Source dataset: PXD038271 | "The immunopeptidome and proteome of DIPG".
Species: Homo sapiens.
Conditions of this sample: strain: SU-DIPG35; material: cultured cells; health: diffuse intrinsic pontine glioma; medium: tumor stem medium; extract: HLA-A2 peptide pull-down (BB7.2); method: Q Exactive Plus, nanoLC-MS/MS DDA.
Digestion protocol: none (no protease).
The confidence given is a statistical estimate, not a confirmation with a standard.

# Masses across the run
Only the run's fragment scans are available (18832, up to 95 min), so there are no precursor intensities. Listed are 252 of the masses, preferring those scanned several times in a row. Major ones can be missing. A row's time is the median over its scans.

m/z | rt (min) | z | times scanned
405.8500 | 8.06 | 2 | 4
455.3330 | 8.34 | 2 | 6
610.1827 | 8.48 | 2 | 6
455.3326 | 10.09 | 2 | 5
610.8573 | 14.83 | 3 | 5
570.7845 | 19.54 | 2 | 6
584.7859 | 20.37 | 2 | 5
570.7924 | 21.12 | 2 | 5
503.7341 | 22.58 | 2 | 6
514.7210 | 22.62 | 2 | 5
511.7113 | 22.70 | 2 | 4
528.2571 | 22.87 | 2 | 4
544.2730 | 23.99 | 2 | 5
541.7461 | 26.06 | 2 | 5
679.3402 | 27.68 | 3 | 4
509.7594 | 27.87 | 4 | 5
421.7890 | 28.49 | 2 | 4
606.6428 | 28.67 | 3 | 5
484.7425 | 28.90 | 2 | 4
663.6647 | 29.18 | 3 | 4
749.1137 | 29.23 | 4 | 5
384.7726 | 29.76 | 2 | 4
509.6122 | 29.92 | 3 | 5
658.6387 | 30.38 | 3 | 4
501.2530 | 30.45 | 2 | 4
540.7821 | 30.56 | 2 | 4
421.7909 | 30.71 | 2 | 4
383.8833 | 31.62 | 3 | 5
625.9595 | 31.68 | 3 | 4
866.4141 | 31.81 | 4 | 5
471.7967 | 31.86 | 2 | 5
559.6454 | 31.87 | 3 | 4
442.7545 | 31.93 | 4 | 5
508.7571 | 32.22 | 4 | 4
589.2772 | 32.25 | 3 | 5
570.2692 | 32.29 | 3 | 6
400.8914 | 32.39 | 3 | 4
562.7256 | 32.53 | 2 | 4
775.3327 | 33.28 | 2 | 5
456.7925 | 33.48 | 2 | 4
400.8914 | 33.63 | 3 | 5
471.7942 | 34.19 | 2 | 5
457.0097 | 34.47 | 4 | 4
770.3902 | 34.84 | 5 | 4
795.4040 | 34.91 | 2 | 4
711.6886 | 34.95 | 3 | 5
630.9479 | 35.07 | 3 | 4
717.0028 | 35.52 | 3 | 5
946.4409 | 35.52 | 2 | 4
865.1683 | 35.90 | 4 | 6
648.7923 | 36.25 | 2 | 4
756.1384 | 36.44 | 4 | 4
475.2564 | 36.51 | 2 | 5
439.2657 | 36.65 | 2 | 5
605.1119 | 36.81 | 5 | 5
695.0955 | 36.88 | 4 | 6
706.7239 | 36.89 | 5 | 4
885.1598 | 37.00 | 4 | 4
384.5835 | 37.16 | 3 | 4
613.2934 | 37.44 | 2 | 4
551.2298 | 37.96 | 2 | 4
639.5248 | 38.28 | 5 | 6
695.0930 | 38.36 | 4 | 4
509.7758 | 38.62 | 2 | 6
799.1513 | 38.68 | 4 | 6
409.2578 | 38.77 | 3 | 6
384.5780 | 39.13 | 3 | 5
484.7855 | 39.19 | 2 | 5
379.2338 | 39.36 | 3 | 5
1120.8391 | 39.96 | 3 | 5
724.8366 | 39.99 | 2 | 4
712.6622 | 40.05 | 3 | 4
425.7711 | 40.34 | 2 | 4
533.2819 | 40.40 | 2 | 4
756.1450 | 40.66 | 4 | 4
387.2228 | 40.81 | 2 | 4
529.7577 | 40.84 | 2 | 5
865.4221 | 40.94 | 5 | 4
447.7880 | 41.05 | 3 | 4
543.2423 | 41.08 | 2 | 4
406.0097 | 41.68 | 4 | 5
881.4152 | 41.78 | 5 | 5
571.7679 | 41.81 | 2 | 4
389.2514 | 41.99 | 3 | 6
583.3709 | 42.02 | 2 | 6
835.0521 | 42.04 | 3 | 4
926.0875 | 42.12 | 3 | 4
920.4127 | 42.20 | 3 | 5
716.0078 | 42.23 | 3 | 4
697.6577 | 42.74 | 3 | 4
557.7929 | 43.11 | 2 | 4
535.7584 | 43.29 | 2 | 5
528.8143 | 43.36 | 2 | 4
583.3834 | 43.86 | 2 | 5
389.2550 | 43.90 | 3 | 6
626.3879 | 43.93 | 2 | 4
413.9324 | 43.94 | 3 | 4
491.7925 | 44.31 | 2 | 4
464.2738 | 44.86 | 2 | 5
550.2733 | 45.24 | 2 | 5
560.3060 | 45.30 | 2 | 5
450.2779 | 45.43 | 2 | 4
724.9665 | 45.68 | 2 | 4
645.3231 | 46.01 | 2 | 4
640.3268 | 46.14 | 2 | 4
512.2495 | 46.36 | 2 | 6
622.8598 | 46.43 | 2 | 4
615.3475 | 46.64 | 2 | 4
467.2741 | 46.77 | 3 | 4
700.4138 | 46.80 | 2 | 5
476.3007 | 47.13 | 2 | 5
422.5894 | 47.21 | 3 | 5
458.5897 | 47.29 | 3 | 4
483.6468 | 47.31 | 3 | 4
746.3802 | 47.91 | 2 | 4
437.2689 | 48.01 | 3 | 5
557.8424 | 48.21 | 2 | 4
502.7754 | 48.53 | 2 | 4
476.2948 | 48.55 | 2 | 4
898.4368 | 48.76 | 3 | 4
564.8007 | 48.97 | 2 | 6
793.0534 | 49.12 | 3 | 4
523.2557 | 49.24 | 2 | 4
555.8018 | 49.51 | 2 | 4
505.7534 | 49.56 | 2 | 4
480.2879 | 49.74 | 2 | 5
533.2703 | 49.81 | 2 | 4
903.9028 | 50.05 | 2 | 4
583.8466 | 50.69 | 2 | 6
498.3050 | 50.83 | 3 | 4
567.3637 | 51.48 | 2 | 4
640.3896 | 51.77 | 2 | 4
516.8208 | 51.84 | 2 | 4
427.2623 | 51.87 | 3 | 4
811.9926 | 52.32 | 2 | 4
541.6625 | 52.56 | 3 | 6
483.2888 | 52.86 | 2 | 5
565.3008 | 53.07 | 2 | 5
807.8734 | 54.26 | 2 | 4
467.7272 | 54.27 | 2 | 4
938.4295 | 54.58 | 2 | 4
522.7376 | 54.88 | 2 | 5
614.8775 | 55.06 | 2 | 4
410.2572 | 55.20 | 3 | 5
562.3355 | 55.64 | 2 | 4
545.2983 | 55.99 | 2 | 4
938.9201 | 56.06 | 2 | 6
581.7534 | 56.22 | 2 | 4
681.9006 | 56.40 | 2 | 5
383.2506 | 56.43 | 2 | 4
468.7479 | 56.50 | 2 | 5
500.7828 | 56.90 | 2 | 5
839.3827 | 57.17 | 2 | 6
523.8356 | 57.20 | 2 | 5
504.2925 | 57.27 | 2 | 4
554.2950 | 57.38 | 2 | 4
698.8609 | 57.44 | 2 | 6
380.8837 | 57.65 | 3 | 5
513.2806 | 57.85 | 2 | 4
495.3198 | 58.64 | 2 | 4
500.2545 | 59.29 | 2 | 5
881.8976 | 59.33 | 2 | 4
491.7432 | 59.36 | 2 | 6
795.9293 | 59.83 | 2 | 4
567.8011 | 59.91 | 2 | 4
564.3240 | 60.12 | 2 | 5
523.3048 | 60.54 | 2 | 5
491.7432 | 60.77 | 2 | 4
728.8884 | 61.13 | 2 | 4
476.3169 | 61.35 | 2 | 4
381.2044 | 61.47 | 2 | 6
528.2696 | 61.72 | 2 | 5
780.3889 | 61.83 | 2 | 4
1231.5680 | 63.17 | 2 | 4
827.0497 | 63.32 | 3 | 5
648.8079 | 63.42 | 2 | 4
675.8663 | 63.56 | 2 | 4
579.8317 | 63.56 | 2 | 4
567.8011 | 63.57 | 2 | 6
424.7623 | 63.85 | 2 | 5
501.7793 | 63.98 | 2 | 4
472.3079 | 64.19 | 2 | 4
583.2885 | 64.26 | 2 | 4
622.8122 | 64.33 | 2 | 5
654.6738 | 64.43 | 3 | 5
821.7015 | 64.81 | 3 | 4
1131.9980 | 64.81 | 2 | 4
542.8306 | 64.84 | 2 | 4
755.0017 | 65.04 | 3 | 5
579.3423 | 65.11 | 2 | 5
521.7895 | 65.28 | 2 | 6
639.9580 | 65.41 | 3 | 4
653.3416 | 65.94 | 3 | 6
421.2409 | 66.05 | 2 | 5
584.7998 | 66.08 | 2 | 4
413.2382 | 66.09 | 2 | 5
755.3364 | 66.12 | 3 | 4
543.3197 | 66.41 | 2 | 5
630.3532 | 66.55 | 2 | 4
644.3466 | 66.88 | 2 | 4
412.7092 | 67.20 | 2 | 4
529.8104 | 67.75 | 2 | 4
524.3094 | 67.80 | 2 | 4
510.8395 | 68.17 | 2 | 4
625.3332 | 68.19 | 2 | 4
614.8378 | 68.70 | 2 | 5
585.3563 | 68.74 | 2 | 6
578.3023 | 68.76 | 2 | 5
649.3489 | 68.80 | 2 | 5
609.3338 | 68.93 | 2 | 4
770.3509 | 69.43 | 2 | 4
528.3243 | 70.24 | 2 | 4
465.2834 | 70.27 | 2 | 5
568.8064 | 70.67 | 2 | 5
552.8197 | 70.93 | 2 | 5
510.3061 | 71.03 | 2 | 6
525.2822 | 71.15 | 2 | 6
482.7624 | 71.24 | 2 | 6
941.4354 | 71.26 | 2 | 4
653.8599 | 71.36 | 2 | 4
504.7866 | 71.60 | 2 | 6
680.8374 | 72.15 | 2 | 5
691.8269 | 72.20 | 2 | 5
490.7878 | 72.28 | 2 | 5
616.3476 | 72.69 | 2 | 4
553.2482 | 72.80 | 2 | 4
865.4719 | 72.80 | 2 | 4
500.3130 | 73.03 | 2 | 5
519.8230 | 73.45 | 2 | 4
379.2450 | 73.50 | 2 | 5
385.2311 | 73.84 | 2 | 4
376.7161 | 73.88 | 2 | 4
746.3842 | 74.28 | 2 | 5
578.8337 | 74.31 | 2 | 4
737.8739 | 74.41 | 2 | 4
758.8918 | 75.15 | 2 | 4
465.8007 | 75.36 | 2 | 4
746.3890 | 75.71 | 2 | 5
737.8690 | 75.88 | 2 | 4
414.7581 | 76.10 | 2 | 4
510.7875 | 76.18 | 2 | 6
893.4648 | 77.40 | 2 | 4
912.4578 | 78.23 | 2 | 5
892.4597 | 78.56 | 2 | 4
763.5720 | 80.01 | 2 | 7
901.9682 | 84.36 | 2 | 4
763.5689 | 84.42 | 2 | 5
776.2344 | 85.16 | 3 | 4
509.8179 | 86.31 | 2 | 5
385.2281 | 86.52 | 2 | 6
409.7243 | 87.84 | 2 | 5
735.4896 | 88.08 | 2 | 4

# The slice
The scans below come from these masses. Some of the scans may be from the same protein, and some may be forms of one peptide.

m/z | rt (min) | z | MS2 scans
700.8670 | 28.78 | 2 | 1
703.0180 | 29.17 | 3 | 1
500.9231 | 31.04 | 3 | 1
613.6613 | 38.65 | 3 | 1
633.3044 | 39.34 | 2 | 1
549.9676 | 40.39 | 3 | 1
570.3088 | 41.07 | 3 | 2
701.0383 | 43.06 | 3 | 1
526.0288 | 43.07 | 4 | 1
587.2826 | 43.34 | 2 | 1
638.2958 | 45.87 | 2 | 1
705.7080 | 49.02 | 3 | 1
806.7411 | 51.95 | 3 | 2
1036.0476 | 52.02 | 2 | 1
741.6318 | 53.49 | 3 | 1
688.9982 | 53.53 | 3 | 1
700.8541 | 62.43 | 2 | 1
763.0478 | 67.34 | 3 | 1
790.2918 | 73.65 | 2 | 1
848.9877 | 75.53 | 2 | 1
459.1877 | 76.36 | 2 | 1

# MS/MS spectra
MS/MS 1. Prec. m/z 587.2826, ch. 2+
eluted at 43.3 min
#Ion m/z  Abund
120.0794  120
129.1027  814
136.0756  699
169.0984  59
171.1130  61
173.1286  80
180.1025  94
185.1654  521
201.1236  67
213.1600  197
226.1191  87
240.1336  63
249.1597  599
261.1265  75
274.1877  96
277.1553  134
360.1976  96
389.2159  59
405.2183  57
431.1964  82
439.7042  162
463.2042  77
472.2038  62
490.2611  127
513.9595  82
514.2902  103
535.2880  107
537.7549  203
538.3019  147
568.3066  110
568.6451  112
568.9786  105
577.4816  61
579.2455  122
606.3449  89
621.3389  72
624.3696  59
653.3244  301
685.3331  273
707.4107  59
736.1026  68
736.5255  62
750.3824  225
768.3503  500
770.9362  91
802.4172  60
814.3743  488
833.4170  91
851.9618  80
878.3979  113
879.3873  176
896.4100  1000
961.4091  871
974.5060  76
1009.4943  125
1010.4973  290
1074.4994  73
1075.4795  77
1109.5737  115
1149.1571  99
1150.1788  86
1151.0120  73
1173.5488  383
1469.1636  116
Top hit: unknown

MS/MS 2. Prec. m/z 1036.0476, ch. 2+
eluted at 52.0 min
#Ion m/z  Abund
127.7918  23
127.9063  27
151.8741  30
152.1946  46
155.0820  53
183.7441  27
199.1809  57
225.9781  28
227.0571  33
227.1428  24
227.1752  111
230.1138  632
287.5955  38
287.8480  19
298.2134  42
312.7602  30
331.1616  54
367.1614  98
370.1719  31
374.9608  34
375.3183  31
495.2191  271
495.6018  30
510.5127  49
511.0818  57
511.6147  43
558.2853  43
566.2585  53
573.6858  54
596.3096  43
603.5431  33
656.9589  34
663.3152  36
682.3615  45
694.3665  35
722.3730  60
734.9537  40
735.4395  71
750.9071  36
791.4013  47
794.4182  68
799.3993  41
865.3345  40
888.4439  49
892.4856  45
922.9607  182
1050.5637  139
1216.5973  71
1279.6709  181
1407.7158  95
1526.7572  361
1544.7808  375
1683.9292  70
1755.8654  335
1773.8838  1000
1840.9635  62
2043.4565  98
Top hit: LIAPGPDGAPAKGDGPVGLGTPGG
Confidence: 0.90
Peaks accounted for:
- y3 +PGG, 230.11
- y4 +T, 331.16
- y7 +GLG, 558.29
- y15, 1279.67
- y17 +GA, 1407.72
- y21, 1773.88
- y22^2+ +A, 922.96
- b2 +LI, 227.18
- b3 +A, 298.21
- b19, 1683.93
- y5-18, 370.17
- y21-18, 1755.87
- a2, 199.18
- internal PG, 155.08
- internal PGPD, 367.16
- internal PGPDGA, 495.22

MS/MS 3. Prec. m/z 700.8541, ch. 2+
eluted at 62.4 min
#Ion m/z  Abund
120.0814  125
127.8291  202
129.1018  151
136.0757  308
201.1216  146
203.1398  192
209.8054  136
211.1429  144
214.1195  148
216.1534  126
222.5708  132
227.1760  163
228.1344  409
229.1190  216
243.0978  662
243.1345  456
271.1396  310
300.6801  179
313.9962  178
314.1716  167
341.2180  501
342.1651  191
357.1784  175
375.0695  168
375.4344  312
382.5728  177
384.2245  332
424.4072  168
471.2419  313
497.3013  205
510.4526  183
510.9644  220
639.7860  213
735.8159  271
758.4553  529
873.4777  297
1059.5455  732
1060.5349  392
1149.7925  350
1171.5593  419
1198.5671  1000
Top hit: [+42.0106]-AEVGEDSGARALLA
Confidence: 0.90
Peaks accounted for:
- y2 +LA, 203.14
- y8, 758.46
- y9 +D, 873.48
- y11 +GE, 1059.55
- b2 +[+42.0106]-AE, 243.10
- b3 +V, 342.17
- b12, 1198.57
- a3, 314.17

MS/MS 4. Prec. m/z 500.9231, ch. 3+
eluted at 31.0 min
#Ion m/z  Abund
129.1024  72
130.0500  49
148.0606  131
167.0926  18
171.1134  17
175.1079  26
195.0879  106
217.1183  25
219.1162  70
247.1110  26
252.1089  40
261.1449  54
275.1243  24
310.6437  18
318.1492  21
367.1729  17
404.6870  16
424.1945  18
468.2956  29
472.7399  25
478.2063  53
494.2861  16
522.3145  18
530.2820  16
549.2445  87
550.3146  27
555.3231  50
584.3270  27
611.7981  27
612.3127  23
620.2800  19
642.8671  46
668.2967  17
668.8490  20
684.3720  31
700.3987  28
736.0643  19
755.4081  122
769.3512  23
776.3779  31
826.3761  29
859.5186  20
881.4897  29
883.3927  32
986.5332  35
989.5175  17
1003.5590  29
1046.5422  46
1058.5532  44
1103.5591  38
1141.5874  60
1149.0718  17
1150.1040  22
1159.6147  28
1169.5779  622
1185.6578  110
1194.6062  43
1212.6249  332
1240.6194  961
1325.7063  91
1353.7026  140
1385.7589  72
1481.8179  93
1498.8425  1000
Top hit: HGGPEAAPRAPQALE
Confidence: 0.99
Peaks accounted for:
- y1 +E, 148.06
- y2 +L, 261.14
- y8, 881.49
- b2 +HG, 195.09
- b3 +G, 252.11
- b5 +PE, 478.21
- b6 +A, 549.24
- b6^2+, 275.12
- b7 +A, 620.28
- b7^2+, 310.64
- b10^2+ +PRA, 472.74
- b12 +PQ, 1169.58
- b13 +A, 1240.62
- b14 +L, 1353.70
- y1-18, 130.05
- b14-17^2+, 668.85
- a2, 167.09
- a12, 1141.59
- a13, 1212.62
- a14, 1325.71
- internal PRAPQ, 550.31

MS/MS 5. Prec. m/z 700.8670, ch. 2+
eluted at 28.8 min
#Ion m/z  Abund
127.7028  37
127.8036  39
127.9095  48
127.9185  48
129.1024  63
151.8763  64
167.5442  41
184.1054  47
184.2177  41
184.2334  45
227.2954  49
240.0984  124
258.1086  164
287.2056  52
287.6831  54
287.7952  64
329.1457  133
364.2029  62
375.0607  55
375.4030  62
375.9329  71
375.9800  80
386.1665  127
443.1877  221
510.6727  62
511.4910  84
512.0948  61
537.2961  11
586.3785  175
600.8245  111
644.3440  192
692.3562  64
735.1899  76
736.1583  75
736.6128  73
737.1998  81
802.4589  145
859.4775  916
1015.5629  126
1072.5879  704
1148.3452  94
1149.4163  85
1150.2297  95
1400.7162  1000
Top hit: [+42.0106]-ASGAGGVGGGGGGKIRT
Confidence: 0.99
Peaks accounted for:
- y9, 802.46
- y10 +G, 859.48
- y12 +GV, 1015.56
- y13 +G, 1072.59
- y15^2+ +GA, 600.82
- y16^2+ +S, 644.34
- b3 +[+42.0106]-ASG, 258.11
- b4 +A, 329.15
- b5 +G, 386.17
- b6 +G, 443.19
- b3-18, 240.10
- precursor-17^2+, 692.36
- precursor, 1400.72

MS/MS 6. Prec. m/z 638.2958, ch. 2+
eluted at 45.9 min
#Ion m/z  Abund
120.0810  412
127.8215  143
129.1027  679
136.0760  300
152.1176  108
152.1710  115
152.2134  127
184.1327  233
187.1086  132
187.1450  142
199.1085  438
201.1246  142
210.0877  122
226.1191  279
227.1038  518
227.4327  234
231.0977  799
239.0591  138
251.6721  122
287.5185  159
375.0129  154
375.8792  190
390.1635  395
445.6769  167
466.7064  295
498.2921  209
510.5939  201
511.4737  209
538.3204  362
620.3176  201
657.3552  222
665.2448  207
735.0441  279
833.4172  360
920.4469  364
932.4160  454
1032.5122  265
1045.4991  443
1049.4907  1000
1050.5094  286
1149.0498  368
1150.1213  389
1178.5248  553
Top hit: PEESFARDLPD
Confidence: 0.99
Peaks accounted for:
- y2 +PD, 231.10
- y7, 833.42
- y8 +S, 920.45
- y9 +E, 1049.49
- y10 +E, 1178.52
- b2 +PE, 227.10
- b8, 932.42
- b8^2+, 466.71
- b9 +L, 1045.50
- a2, 199.11
- imm(F), 120.08

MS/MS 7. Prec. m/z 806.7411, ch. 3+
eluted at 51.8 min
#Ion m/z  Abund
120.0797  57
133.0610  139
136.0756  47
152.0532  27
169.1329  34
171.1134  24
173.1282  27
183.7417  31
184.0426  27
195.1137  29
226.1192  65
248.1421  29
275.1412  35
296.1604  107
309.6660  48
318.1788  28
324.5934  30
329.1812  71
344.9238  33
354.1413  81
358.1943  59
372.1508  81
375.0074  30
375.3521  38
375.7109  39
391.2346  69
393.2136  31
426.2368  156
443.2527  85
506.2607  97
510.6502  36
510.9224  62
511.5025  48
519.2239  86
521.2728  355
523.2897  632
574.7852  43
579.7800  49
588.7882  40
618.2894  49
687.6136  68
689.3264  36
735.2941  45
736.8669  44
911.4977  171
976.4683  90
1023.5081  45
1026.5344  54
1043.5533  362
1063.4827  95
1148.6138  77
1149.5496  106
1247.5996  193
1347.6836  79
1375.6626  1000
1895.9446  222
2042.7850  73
Top hit: SDFGSSRPAASLAQPPTPQPPPVN
Confidence: 0.90
Peaks accounted for:
- y1 +N, 133.06
- y3 +PV, 329.18
- y4 +P, 426.24
- y5 +P, 523.29
- y10, 1043.55
- b11, 1063.48
- b12^2+ +L, 588.79
- b13 +A, 1247.60
- b14 +Q, 1375.66
- b15^2+ +P, 736.87
- b19, 1895.94
- y5-17, 506.26
- y10-17, 1026.53
- b12-18^2+, 579.78
- internal PP, 195.11
- internal QP, 226.12
- internal PPT, 296.16
- internal PPPV, 391.23
- internal PPTP, 393.21
- internal PPTPQ, 521.27
- imm(F), 120.08

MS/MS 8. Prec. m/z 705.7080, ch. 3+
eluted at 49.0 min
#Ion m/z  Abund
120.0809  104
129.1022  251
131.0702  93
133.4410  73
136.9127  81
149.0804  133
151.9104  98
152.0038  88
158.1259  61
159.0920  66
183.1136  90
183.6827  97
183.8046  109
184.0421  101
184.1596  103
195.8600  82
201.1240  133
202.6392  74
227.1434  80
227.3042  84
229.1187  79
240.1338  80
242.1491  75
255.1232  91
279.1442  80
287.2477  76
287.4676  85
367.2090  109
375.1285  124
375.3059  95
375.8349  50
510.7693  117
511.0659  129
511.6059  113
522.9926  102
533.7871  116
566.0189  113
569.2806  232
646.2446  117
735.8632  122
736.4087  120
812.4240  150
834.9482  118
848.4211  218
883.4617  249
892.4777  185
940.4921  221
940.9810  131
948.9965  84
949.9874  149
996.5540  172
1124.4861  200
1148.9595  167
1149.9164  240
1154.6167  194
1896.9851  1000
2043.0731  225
Top hit: EVLQRGEALSALDSKANNLS
Confidence: 0.90
Peaks accounted for:
- y8, 848.42
- b2 +EV, 229.12
- b7, 812.42
- b8 +A, 883.46
- b9 +L, 996.55
- b11 +SA, 1154.62
- b16^2+, 834.95
- b18 +NN, 1896.99
- b18^2+, 949.00
- b10-17^2+, 533.79
- b18-17^2+, 940.49
- a2, 201.12

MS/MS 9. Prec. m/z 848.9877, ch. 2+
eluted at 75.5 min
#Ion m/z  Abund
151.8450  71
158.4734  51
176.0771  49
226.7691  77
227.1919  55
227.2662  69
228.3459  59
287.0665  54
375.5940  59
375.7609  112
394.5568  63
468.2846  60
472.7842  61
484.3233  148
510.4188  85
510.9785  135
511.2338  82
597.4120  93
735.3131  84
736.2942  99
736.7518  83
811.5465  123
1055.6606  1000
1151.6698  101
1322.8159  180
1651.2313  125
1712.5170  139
Top hit: EASSPAVPFTIIPRVL
Confidence: 0.90
Peaks accounted for:
- y4, 484.32
- y5 +I, 597.41
- y7 +TI, 811.55
- y9 +PF, 1055.66
- y12 +PAV, 1322.82

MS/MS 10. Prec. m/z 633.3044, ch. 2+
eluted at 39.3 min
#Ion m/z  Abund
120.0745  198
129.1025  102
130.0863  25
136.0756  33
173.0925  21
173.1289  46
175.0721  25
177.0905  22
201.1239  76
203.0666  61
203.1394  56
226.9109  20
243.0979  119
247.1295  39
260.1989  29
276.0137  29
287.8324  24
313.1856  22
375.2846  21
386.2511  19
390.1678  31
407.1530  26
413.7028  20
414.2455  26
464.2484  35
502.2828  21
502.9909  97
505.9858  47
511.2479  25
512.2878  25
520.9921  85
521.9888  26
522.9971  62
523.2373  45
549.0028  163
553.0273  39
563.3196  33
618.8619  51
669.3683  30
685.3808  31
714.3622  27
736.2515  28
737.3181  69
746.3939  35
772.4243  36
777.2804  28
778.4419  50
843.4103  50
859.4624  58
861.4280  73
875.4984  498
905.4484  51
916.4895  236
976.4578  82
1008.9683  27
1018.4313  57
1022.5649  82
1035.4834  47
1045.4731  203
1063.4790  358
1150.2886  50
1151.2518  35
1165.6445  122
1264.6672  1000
Top hit: SDFGSSRPAASLA
Confidence: 0.99
Peaks accounted for:
- y2 +LA, 203.14
- y8, 772.42
- y9 +S, 859.46
- y10 +G, 916.49
- b2 +SD, 203.07
- b4 +FG, 407.15
- b7 +SSR, 737.32
- b10 +PAA, 976.46
- b11 +S, 1063.48
- b11-18, 1045.47
- b11-18^2+, 523.24
- a2, 175.07
- a11, 1035.48

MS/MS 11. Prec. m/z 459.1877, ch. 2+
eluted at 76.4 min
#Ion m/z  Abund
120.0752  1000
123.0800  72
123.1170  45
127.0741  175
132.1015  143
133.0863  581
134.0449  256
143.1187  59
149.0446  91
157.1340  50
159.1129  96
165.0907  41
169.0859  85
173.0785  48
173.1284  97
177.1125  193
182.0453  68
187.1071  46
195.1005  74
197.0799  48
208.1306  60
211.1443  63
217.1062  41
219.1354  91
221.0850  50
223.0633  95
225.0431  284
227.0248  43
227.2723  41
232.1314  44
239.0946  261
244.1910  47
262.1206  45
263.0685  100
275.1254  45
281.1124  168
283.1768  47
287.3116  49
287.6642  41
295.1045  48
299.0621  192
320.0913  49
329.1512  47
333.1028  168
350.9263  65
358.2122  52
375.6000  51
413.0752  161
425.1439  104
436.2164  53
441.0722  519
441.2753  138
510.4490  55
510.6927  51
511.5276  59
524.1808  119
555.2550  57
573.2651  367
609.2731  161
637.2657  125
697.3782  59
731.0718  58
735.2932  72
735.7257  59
Top hit: DM[+15.9949]GFGLFD
Confidence: 0.90
Peaks accounted for:
- y1 +D, 134.04
- y2 +F, 281.11
- b2 +DM[+15.9949], 263.07
- b3 +G, 320.09
- b5 +FG, 524.18
- b6 +L, 637.27
- b6-64, 573.27
- a6, 609.27

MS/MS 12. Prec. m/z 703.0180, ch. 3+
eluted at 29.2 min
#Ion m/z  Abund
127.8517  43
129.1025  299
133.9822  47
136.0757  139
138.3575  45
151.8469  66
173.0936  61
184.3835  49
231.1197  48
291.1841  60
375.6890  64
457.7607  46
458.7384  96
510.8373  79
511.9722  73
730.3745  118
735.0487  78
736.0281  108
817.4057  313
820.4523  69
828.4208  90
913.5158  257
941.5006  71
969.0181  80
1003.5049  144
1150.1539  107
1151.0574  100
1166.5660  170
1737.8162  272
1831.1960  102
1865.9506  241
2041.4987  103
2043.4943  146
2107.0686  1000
Top hit: [+42.0106]-AKKSAENGIYSVSGDEKKGP
Confidence: 0.90
Peaks accounted for:
- y2 +GP, 173.09
- y7, 730.37
- y8 +S, 817.41
- y9^2+ +V, 458.74
- y10 +S, 1003.50
- y11 +Y, 1166.57
- y17, 1737.82
- y18 +K, 1865.95
- b8, 828.42
- b9 +I, 941.50
- a9, 913.52
- precursor, 2107.07
- imm(Y), 136.08

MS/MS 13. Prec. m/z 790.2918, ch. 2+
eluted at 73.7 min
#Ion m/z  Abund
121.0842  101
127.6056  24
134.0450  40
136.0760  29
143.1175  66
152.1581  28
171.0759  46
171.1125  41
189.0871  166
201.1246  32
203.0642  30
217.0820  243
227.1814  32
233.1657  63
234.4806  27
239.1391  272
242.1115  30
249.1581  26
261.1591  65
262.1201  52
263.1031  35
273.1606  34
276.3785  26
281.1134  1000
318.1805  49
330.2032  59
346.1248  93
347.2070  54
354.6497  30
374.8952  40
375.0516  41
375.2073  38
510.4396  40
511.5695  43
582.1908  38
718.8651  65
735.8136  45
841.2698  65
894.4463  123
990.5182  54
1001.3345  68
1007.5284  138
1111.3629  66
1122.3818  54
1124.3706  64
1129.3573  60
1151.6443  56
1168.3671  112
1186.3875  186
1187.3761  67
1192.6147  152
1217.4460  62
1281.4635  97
Against scan 11, this peptide measures about 662.21 Da heavier. The peaks in common include that scan's y1 and y2. Moved by the same mass: scan 11's b5 to 1186.39 (b11 here).
Top hit: SEESDDDM[+15.9949]GFGLFD
Confidence: 0.90
Peaks accounted for:
- y1 +D, 134.05
- y2 +F, 281.11
- b2 +SE, 217.08
- b3 +E, 346.12
- b10, 1129.36
- b11 +G, 1186.39
- y2-18, 263.10
- b10-18, 1111.36
- b11-64, 1122.38
- b11-18, 1168.37
- b12-18, 1281.46
- a2, 189.09
- internal GL-28, 143.12
- internal GL, 171.11
- internal LF-28, 233.17
- internal LF, 261.16
- internal GFG, 262.12
- internal FGL, 318.18
Looks chimeric with: SGPFGQIFRPDNFV (2+), giving b3 242.11, y7 894.45, b9 990.52, y8 1007.53, y10 1192.61

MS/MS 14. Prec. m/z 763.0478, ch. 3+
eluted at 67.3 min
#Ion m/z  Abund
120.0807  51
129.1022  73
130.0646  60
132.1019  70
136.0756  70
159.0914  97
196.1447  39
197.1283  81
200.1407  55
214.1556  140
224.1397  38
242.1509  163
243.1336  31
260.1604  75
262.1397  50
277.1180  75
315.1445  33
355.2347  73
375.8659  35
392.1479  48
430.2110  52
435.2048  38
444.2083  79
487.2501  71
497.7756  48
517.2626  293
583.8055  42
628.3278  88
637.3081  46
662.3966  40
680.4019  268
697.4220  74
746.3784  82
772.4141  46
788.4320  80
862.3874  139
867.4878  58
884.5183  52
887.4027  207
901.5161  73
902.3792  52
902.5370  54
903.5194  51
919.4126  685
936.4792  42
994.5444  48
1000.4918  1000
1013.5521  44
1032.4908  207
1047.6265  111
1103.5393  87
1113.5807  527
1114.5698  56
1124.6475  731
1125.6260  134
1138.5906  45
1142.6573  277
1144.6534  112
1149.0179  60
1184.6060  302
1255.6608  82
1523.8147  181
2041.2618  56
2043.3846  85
Top hit: M[+15.9949]RYVASYLLAALGGNSSPSAKD
Confidence: 0.90
Peaks accounted for:
- y2 +KD, 262.14
- y5 +PSA, 517.26
- y9, 862.39
- y10 +G, 919.41
- y11 +L, 1032.49
- y12 +A, 1103.54
- b5, 637.31
- b7 +SY, 887.40
- b7^2+, 444.21
- b8 +L, 1000.49
- b9 +L, 1113.58
- b10 +A, 1184.61
- b11 +A, 1255.66
- b11^2+, 628.33
- y10-17, 902.38
- b7-18^2+, 435.20
- b10-18^2+, 583.81
- internal AK, 200.14
- internal ALG, 242.15
- imm(Y), 136.08

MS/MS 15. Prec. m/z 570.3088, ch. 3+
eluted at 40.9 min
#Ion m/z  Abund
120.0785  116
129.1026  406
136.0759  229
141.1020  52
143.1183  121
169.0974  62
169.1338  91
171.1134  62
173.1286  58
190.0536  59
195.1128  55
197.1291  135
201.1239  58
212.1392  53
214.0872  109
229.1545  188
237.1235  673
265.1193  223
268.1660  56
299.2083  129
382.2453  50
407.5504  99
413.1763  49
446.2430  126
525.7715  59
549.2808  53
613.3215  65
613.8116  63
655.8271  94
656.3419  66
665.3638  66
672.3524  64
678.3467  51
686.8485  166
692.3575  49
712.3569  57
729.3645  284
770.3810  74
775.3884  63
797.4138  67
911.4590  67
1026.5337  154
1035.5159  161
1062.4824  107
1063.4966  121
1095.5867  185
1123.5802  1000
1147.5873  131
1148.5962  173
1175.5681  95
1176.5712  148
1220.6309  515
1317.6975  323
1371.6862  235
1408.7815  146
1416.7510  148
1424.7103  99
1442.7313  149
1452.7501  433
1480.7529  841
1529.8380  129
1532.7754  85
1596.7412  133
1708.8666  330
Top hit: AVKM[+15.9949]PEKEPPPPYLP
Confidence: 0.99
Peaks accounted for:
- y2 +LP, 229.15
- b2 +AV, 171.11
- b3 +K, 299.21
- b4 +M[+15.9949], 446.24
- b9, 1026.53
- b10 +P, 1123.58
- b11 +P, 1220.63
- b12 +P, 1317.70
- b13 +Y, 1480.75
- b14^2+ +L, 797.41
- y10-18, 1148.60
- b3-18^2+, 141.10
- b4-64, 382.25
- b8-18, 911.46
- b13-64, 1416.75
- b14-64, 1529.84
- a2, 143.12
- a10, 1095.59
- a13, 1452.75
- internal PPPPYL, 665.36
- internal PEKEPP, 678.35
- imm(Y), 136.08
Looks chimeric with: TYAPVISAEKAYHEQ (3+), giving b2 265.12, y3 413.18, y9 1062.48, y10 1175.57, y12 1371.69, y13 1442.73

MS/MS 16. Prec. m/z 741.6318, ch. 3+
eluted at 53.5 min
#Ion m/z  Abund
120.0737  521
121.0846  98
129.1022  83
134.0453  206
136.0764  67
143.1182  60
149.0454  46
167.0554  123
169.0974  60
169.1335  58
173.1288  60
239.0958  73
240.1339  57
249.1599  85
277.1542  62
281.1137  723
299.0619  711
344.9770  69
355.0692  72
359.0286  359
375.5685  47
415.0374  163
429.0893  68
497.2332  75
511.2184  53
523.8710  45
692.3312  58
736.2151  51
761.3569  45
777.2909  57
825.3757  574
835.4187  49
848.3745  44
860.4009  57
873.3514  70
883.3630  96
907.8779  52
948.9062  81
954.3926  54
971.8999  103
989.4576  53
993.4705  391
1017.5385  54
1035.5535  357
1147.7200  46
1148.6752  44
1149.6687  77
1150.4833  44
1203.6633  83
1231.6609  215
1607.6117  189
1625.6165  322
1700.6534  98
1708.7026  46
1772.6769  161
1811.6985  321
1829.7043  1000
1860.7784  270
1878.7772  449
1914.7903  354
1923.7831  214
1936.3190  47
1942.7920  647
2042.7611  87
Compared with scan 13, this peptide measures about 643.30 Da heavier. Shared peaks include that scan's y1 and y2. Shifted by that mass: that scan's b2 to 860.40 (b7 here), b10 to 1772.68 (b15 here), b11 to 1829.70 (b16 here).
Top hit: EKKEESEESDDDM[+15.9949]GFGLFD
Confidence: 0.90
Peaks accounted for:
- y1 +D, 134.05
- y2 +F, 281.11
- b7, 860.40
- b14, 1625.62
- b15 +F, 1772.68
- b16 +G, 1829.70
- b17 +L, 1942.79
- b17^2+, 971.90
- b2-18, 240.13
- b14-18, 1607.61
- b16-18, 1811.70
- a17, 1914.79

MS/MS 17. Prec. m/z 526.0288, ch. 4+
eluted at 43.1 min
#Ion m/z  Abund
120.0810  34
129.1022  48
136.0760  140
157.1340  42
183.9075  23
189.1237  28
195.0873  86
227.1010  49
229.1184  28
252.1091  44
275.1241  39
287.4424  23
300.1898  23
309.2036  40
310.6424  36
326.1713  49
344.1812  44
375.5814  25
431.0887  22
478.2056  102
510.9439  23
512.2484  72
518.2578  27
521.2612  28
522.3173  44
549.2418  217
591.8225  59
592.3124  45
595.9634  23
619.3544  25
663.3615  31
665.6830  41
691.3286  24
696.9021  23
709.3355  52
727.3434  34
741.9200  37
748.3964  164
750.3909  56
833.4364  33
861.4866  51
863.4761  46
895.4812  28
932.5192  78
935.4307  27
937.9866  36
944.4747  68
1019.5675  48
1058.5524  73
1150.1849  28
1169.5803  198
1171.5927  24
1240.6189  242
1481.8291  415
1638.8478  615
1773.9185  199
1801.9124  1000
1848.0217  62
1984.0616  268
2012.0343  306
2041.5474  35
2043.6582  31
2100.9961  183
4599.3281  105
Against scan 4, this peptide measures about 600.34 Da heavier. The peaks in common include that scan's b2, b3, b5, b6, b6^2+, b7^2+, b12 and b13. Moved by the same mass: scan 4's y1 to 748.40 (y6 here), y2 to 861.49 (y7 here), y8 to 1481.83 (y13 here).
Top hit: HGGPEAAPRAPQALERYPLA
Confidence: 0.99
Peaks accounted for:
- y3 +PLA, 300.19
- y5 +RY, 619.35
- y6 +E, 748.40
- y7 +L, 861.49
- y8 +A, 932.52
- y13, 1481.83
- b2 +HG, 195.09
- b3 +G, 252.11
- b5 +PE, 478.21
- b6 +A, 549.24
- b6^2+, 275.12
- b7^2+ +A, 310.64
- b10 +PRA, 944.47
- b11^2+ +P, 521.26
- b12 +Q, 1169.58
- b13 +A, 1240.62
- b16 +LER, 1638.85
- b17 +Y, 1801.91
- b19 +PL, 2012.03
- a17, 1773.92
- a19, 1984.06
- internal PE, 227.10
- imm(Y), 136.08

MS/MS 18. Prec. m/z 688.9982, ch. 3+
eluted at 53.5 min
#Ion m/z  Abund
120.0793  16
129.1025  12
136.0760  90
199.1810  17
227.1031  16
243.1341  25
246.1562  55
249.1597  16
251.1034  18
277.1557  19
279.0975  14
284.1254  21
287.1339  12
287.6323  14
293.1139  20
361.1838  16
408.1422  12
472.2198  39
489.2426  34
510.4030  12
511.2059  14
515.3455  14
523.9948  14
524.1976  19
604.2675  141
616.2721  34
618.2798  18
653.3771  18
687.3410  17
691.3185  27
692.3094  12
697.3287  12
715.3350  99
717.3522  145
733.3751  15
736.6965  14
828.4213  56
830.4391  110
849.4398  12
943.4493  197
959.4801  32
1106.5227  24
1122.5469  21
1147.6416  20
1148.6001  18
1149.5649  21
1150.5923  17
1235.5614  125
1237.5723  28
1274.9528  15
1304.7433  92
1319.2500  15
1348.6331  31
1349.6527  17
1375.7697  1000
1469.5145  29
Top hit: not identified

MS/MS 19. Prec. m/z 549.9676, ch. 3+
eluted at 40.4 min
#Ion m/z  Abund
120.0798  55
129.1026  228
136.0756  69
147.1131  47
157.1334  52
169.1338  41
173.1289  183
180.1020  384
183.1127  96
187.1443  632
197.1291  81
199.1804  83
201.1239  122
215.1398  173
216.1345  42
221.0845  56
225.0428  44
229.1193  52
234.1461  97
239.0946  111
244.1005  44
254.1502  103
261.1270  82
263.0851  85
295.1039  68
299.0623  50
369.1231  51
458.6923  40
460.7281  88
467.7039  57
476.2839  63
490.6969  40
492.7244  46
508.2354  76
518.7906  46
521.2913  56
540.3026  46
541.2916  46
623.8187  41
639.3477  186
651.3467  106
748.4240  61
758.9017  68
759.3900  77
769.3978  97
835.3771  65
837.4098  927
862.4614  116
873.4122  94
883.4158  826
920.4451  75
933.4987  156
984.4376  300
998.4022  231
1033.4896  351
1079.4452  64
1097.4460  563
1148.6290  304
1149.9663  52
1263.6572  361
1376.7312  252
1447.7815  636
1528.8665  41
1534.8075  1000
Top hit: LSALDSKANNLSSLSK
Confidence: 0.99
Peaks accounted for:
- y1 +K, 147.11
- y2 +S, 234.15
- y5 +SSL, 521.29
- y7 +NL, 748.42
- y8 +N, 862.46
- y9 +A, 933.50
- y11 +SK, 1148.63
- y12 +D, 1263.66
- y13 +L, 1376.73
- y14 +A, 1447.78
- y15 +S, 1534.81
- b2 +LS, 201.12
- b13^2+, 651.35
- y1-18, 129.10
- y2-18, 216.13
- y12-17^2+, 623.82
- y15-18^2+, 758.90
- y15-17^2+, 759.39
- b2-18, 183.11
- b3-18, 254.15
- b8-17, 769.40
- a2, 173.13

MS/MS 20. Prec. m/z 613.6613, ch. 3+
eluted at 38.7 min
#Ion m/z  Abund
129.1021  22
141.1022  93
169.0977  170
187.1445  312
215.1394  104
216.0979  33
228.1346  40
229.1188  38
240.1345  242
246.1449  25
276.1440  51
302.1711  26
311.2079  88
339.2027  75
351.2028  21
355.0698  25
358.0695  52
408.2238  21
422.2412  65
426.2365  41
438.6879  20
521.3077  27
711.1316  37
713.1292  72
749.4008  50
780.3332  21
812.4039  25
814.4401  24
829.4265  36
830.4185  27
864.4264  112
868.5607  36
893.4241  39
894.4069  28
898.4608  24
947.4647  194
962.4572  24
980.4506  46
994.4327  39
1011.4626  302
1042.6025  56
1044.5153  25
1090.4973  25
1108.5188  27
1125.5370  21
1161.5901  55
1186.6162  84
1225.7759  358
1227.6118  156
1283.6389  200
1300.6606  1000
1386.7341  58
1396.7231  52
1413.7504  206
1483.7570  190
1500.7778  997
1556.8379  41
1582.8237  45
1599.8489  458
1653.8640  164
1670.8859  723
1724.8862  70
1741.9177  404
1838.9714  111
Top hit: PAAVSLPTSSVPETRGRN
Confidence: 0.90
Peaks accounted for:
- y5^2+, 302.17
- y7 +PE, 829.43
- y12, 1300.66
- y13 +L, 1413.75
- y14 +S, 1500.78
- y15 +V, 1599.85
- y16 +A, 1670.89
- y17 +A, 1741.92
- b2 +PA, 169.10
- b3 +A, 240.13
- b4 +V, 339.20
- b5 +S, 426.24
- y7-17, 812.40
- y12-17, 1283.64
- y13-17, 1396.72
- y14-17, 1483.76
- y15-17, 1582.82
- y16-17, 1653.86
- y17-17, 1724.89
- b5-18, 408.22
- b6-18, 521.31
- a2, 141.10
- a4, 311.21
- precursor, 1838.97

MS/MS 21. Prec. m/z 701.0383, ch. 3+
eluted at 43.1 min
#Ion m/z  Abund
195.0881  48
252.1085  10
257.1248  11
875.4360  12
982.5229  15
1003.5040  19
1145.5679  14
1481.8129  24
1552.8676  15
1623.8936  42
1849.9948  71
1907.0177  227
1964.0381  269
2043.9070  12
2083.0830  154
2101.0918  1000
The same neutral mass as scan 17, in a different charge state and at about the same time. The peaks in common include scan 17's b2, b3 and y13.
Top hit: HGGPEAAPRAPQALERYPLA
Confidence: 0.90
Peaks accounted for:
- y13, 1481.81
- y14 +A, 1552.87
- y15 +A, 1623.89
- y17 +PE, 1849.99
- y18 +G, 1907.02
- y19 +G, 1964.04
- y19^2+, 982.52
- b2 +HG, 195.09
- b3 +G, 252.11
- precursor, 2101.09
Looks chimeric with: ANAAAGAAENAFRAP (2+), giving b3 257.12, y8 875.44, y10 1003.50, y12 1145.57

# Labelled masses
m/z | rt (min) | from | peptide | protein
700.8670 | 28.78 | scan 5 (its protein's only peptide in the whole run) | [+42.0106]-ASGAGGVGGGGGGKIRT | NUP153 (rests on one peptide)
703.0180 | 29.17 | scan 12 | [+42.0106]-AKKSAENGIYSVSGDEKKGP | SLC6A8
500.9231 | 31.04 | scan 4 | HGGPEAAPRAPQALE | IRF2BP2
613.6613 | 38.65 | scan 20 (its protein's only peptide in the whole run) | PAAVSLPTSSVPETRGRN | MZT2B (rests on one peptide)
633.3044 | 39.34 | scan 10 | SDFGSSRPAASLA | IRF2BP2
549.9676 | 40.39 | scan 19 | LSALDSKANNLSSLSK | SEC22B
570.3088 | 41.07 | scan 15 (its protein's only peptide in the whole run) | AVKM[+15.9949]PEKEPPPPYLP | LAPTM4A (rests on one peptide)
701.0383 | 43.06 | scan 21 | HGGPEAAPRAPQALERYPLA | IRF2BP2
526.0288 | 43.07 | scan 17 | HGGPEAAPRAPQALERYPLA | IRF2BP2
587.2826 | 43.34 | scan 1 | unknown | -
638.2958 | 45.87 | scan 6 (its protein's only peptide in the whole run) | PEESFARDLPD | RETREG3 (rests on one peptide)
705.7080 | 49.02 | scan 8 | EVLQRGEALSALDSKANNLS | SEC22B
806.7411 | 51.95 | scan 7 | SDFGSSRPAASLAQPPTPQPPPVN | IRF2BP2
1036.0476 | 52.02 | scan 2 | LIAPGPDGAPAKGDGPVGLGTPGG | SLC6A8
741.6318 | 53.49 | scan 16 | EKKEESEESDDDM[+15.9949]GFGLFD | RPLP2
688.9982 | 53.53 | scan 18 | unknown | -
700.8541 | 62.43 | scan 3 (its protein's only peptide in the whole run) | [+42.0106]-AEVGEDSGARALLA | FOXK1 (rests on one peptide)
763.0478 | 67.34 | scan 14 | M[+15.9949]RYVASYLLAALGGNSSPSAKD | RPLP2
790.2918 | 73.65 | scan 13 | SEESDDDM[+15.9949]GFGLFD | RPLP2 (or a close relative)
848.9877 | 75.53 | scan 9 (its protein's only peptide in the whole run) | EASSPAVPFTIIPRVL | TTC7B (rests on one peptide)
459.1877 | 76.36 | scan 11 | DM[+15.9949]GFGLFD | RPLP2 (or a close relative)

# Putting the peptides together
- Scans 2 and 12: 2 peptides of Sodium- and chloride-dependent creatine transporter 1 (SLC6A8, P48029). These scans cover residues 2-45 of its 635 residues.
- Scans 4, 7, 10, 17 and 21: 4 peptides of Interferon regulatory factor 2-binding protein 2 (IRF2BP2, Q7Z5L9). These scans cover residues 101-120 and 131-154 of its 587 residues.
- Scans 8 and 19: 2 peptides of Vesicle-trafficking protein SEC22b (SEC22B, O75396). These scans cover residues 155-178 of its 215 residues.
- Scans 11, 13, 14 and 16: 4 peptides of Large ribosomal subunit protein P2 (RPLP2, P05387). These scans cover residues 1-22 and 97-115 of its 115 residues. 2 of the peptides could also come from a close relative.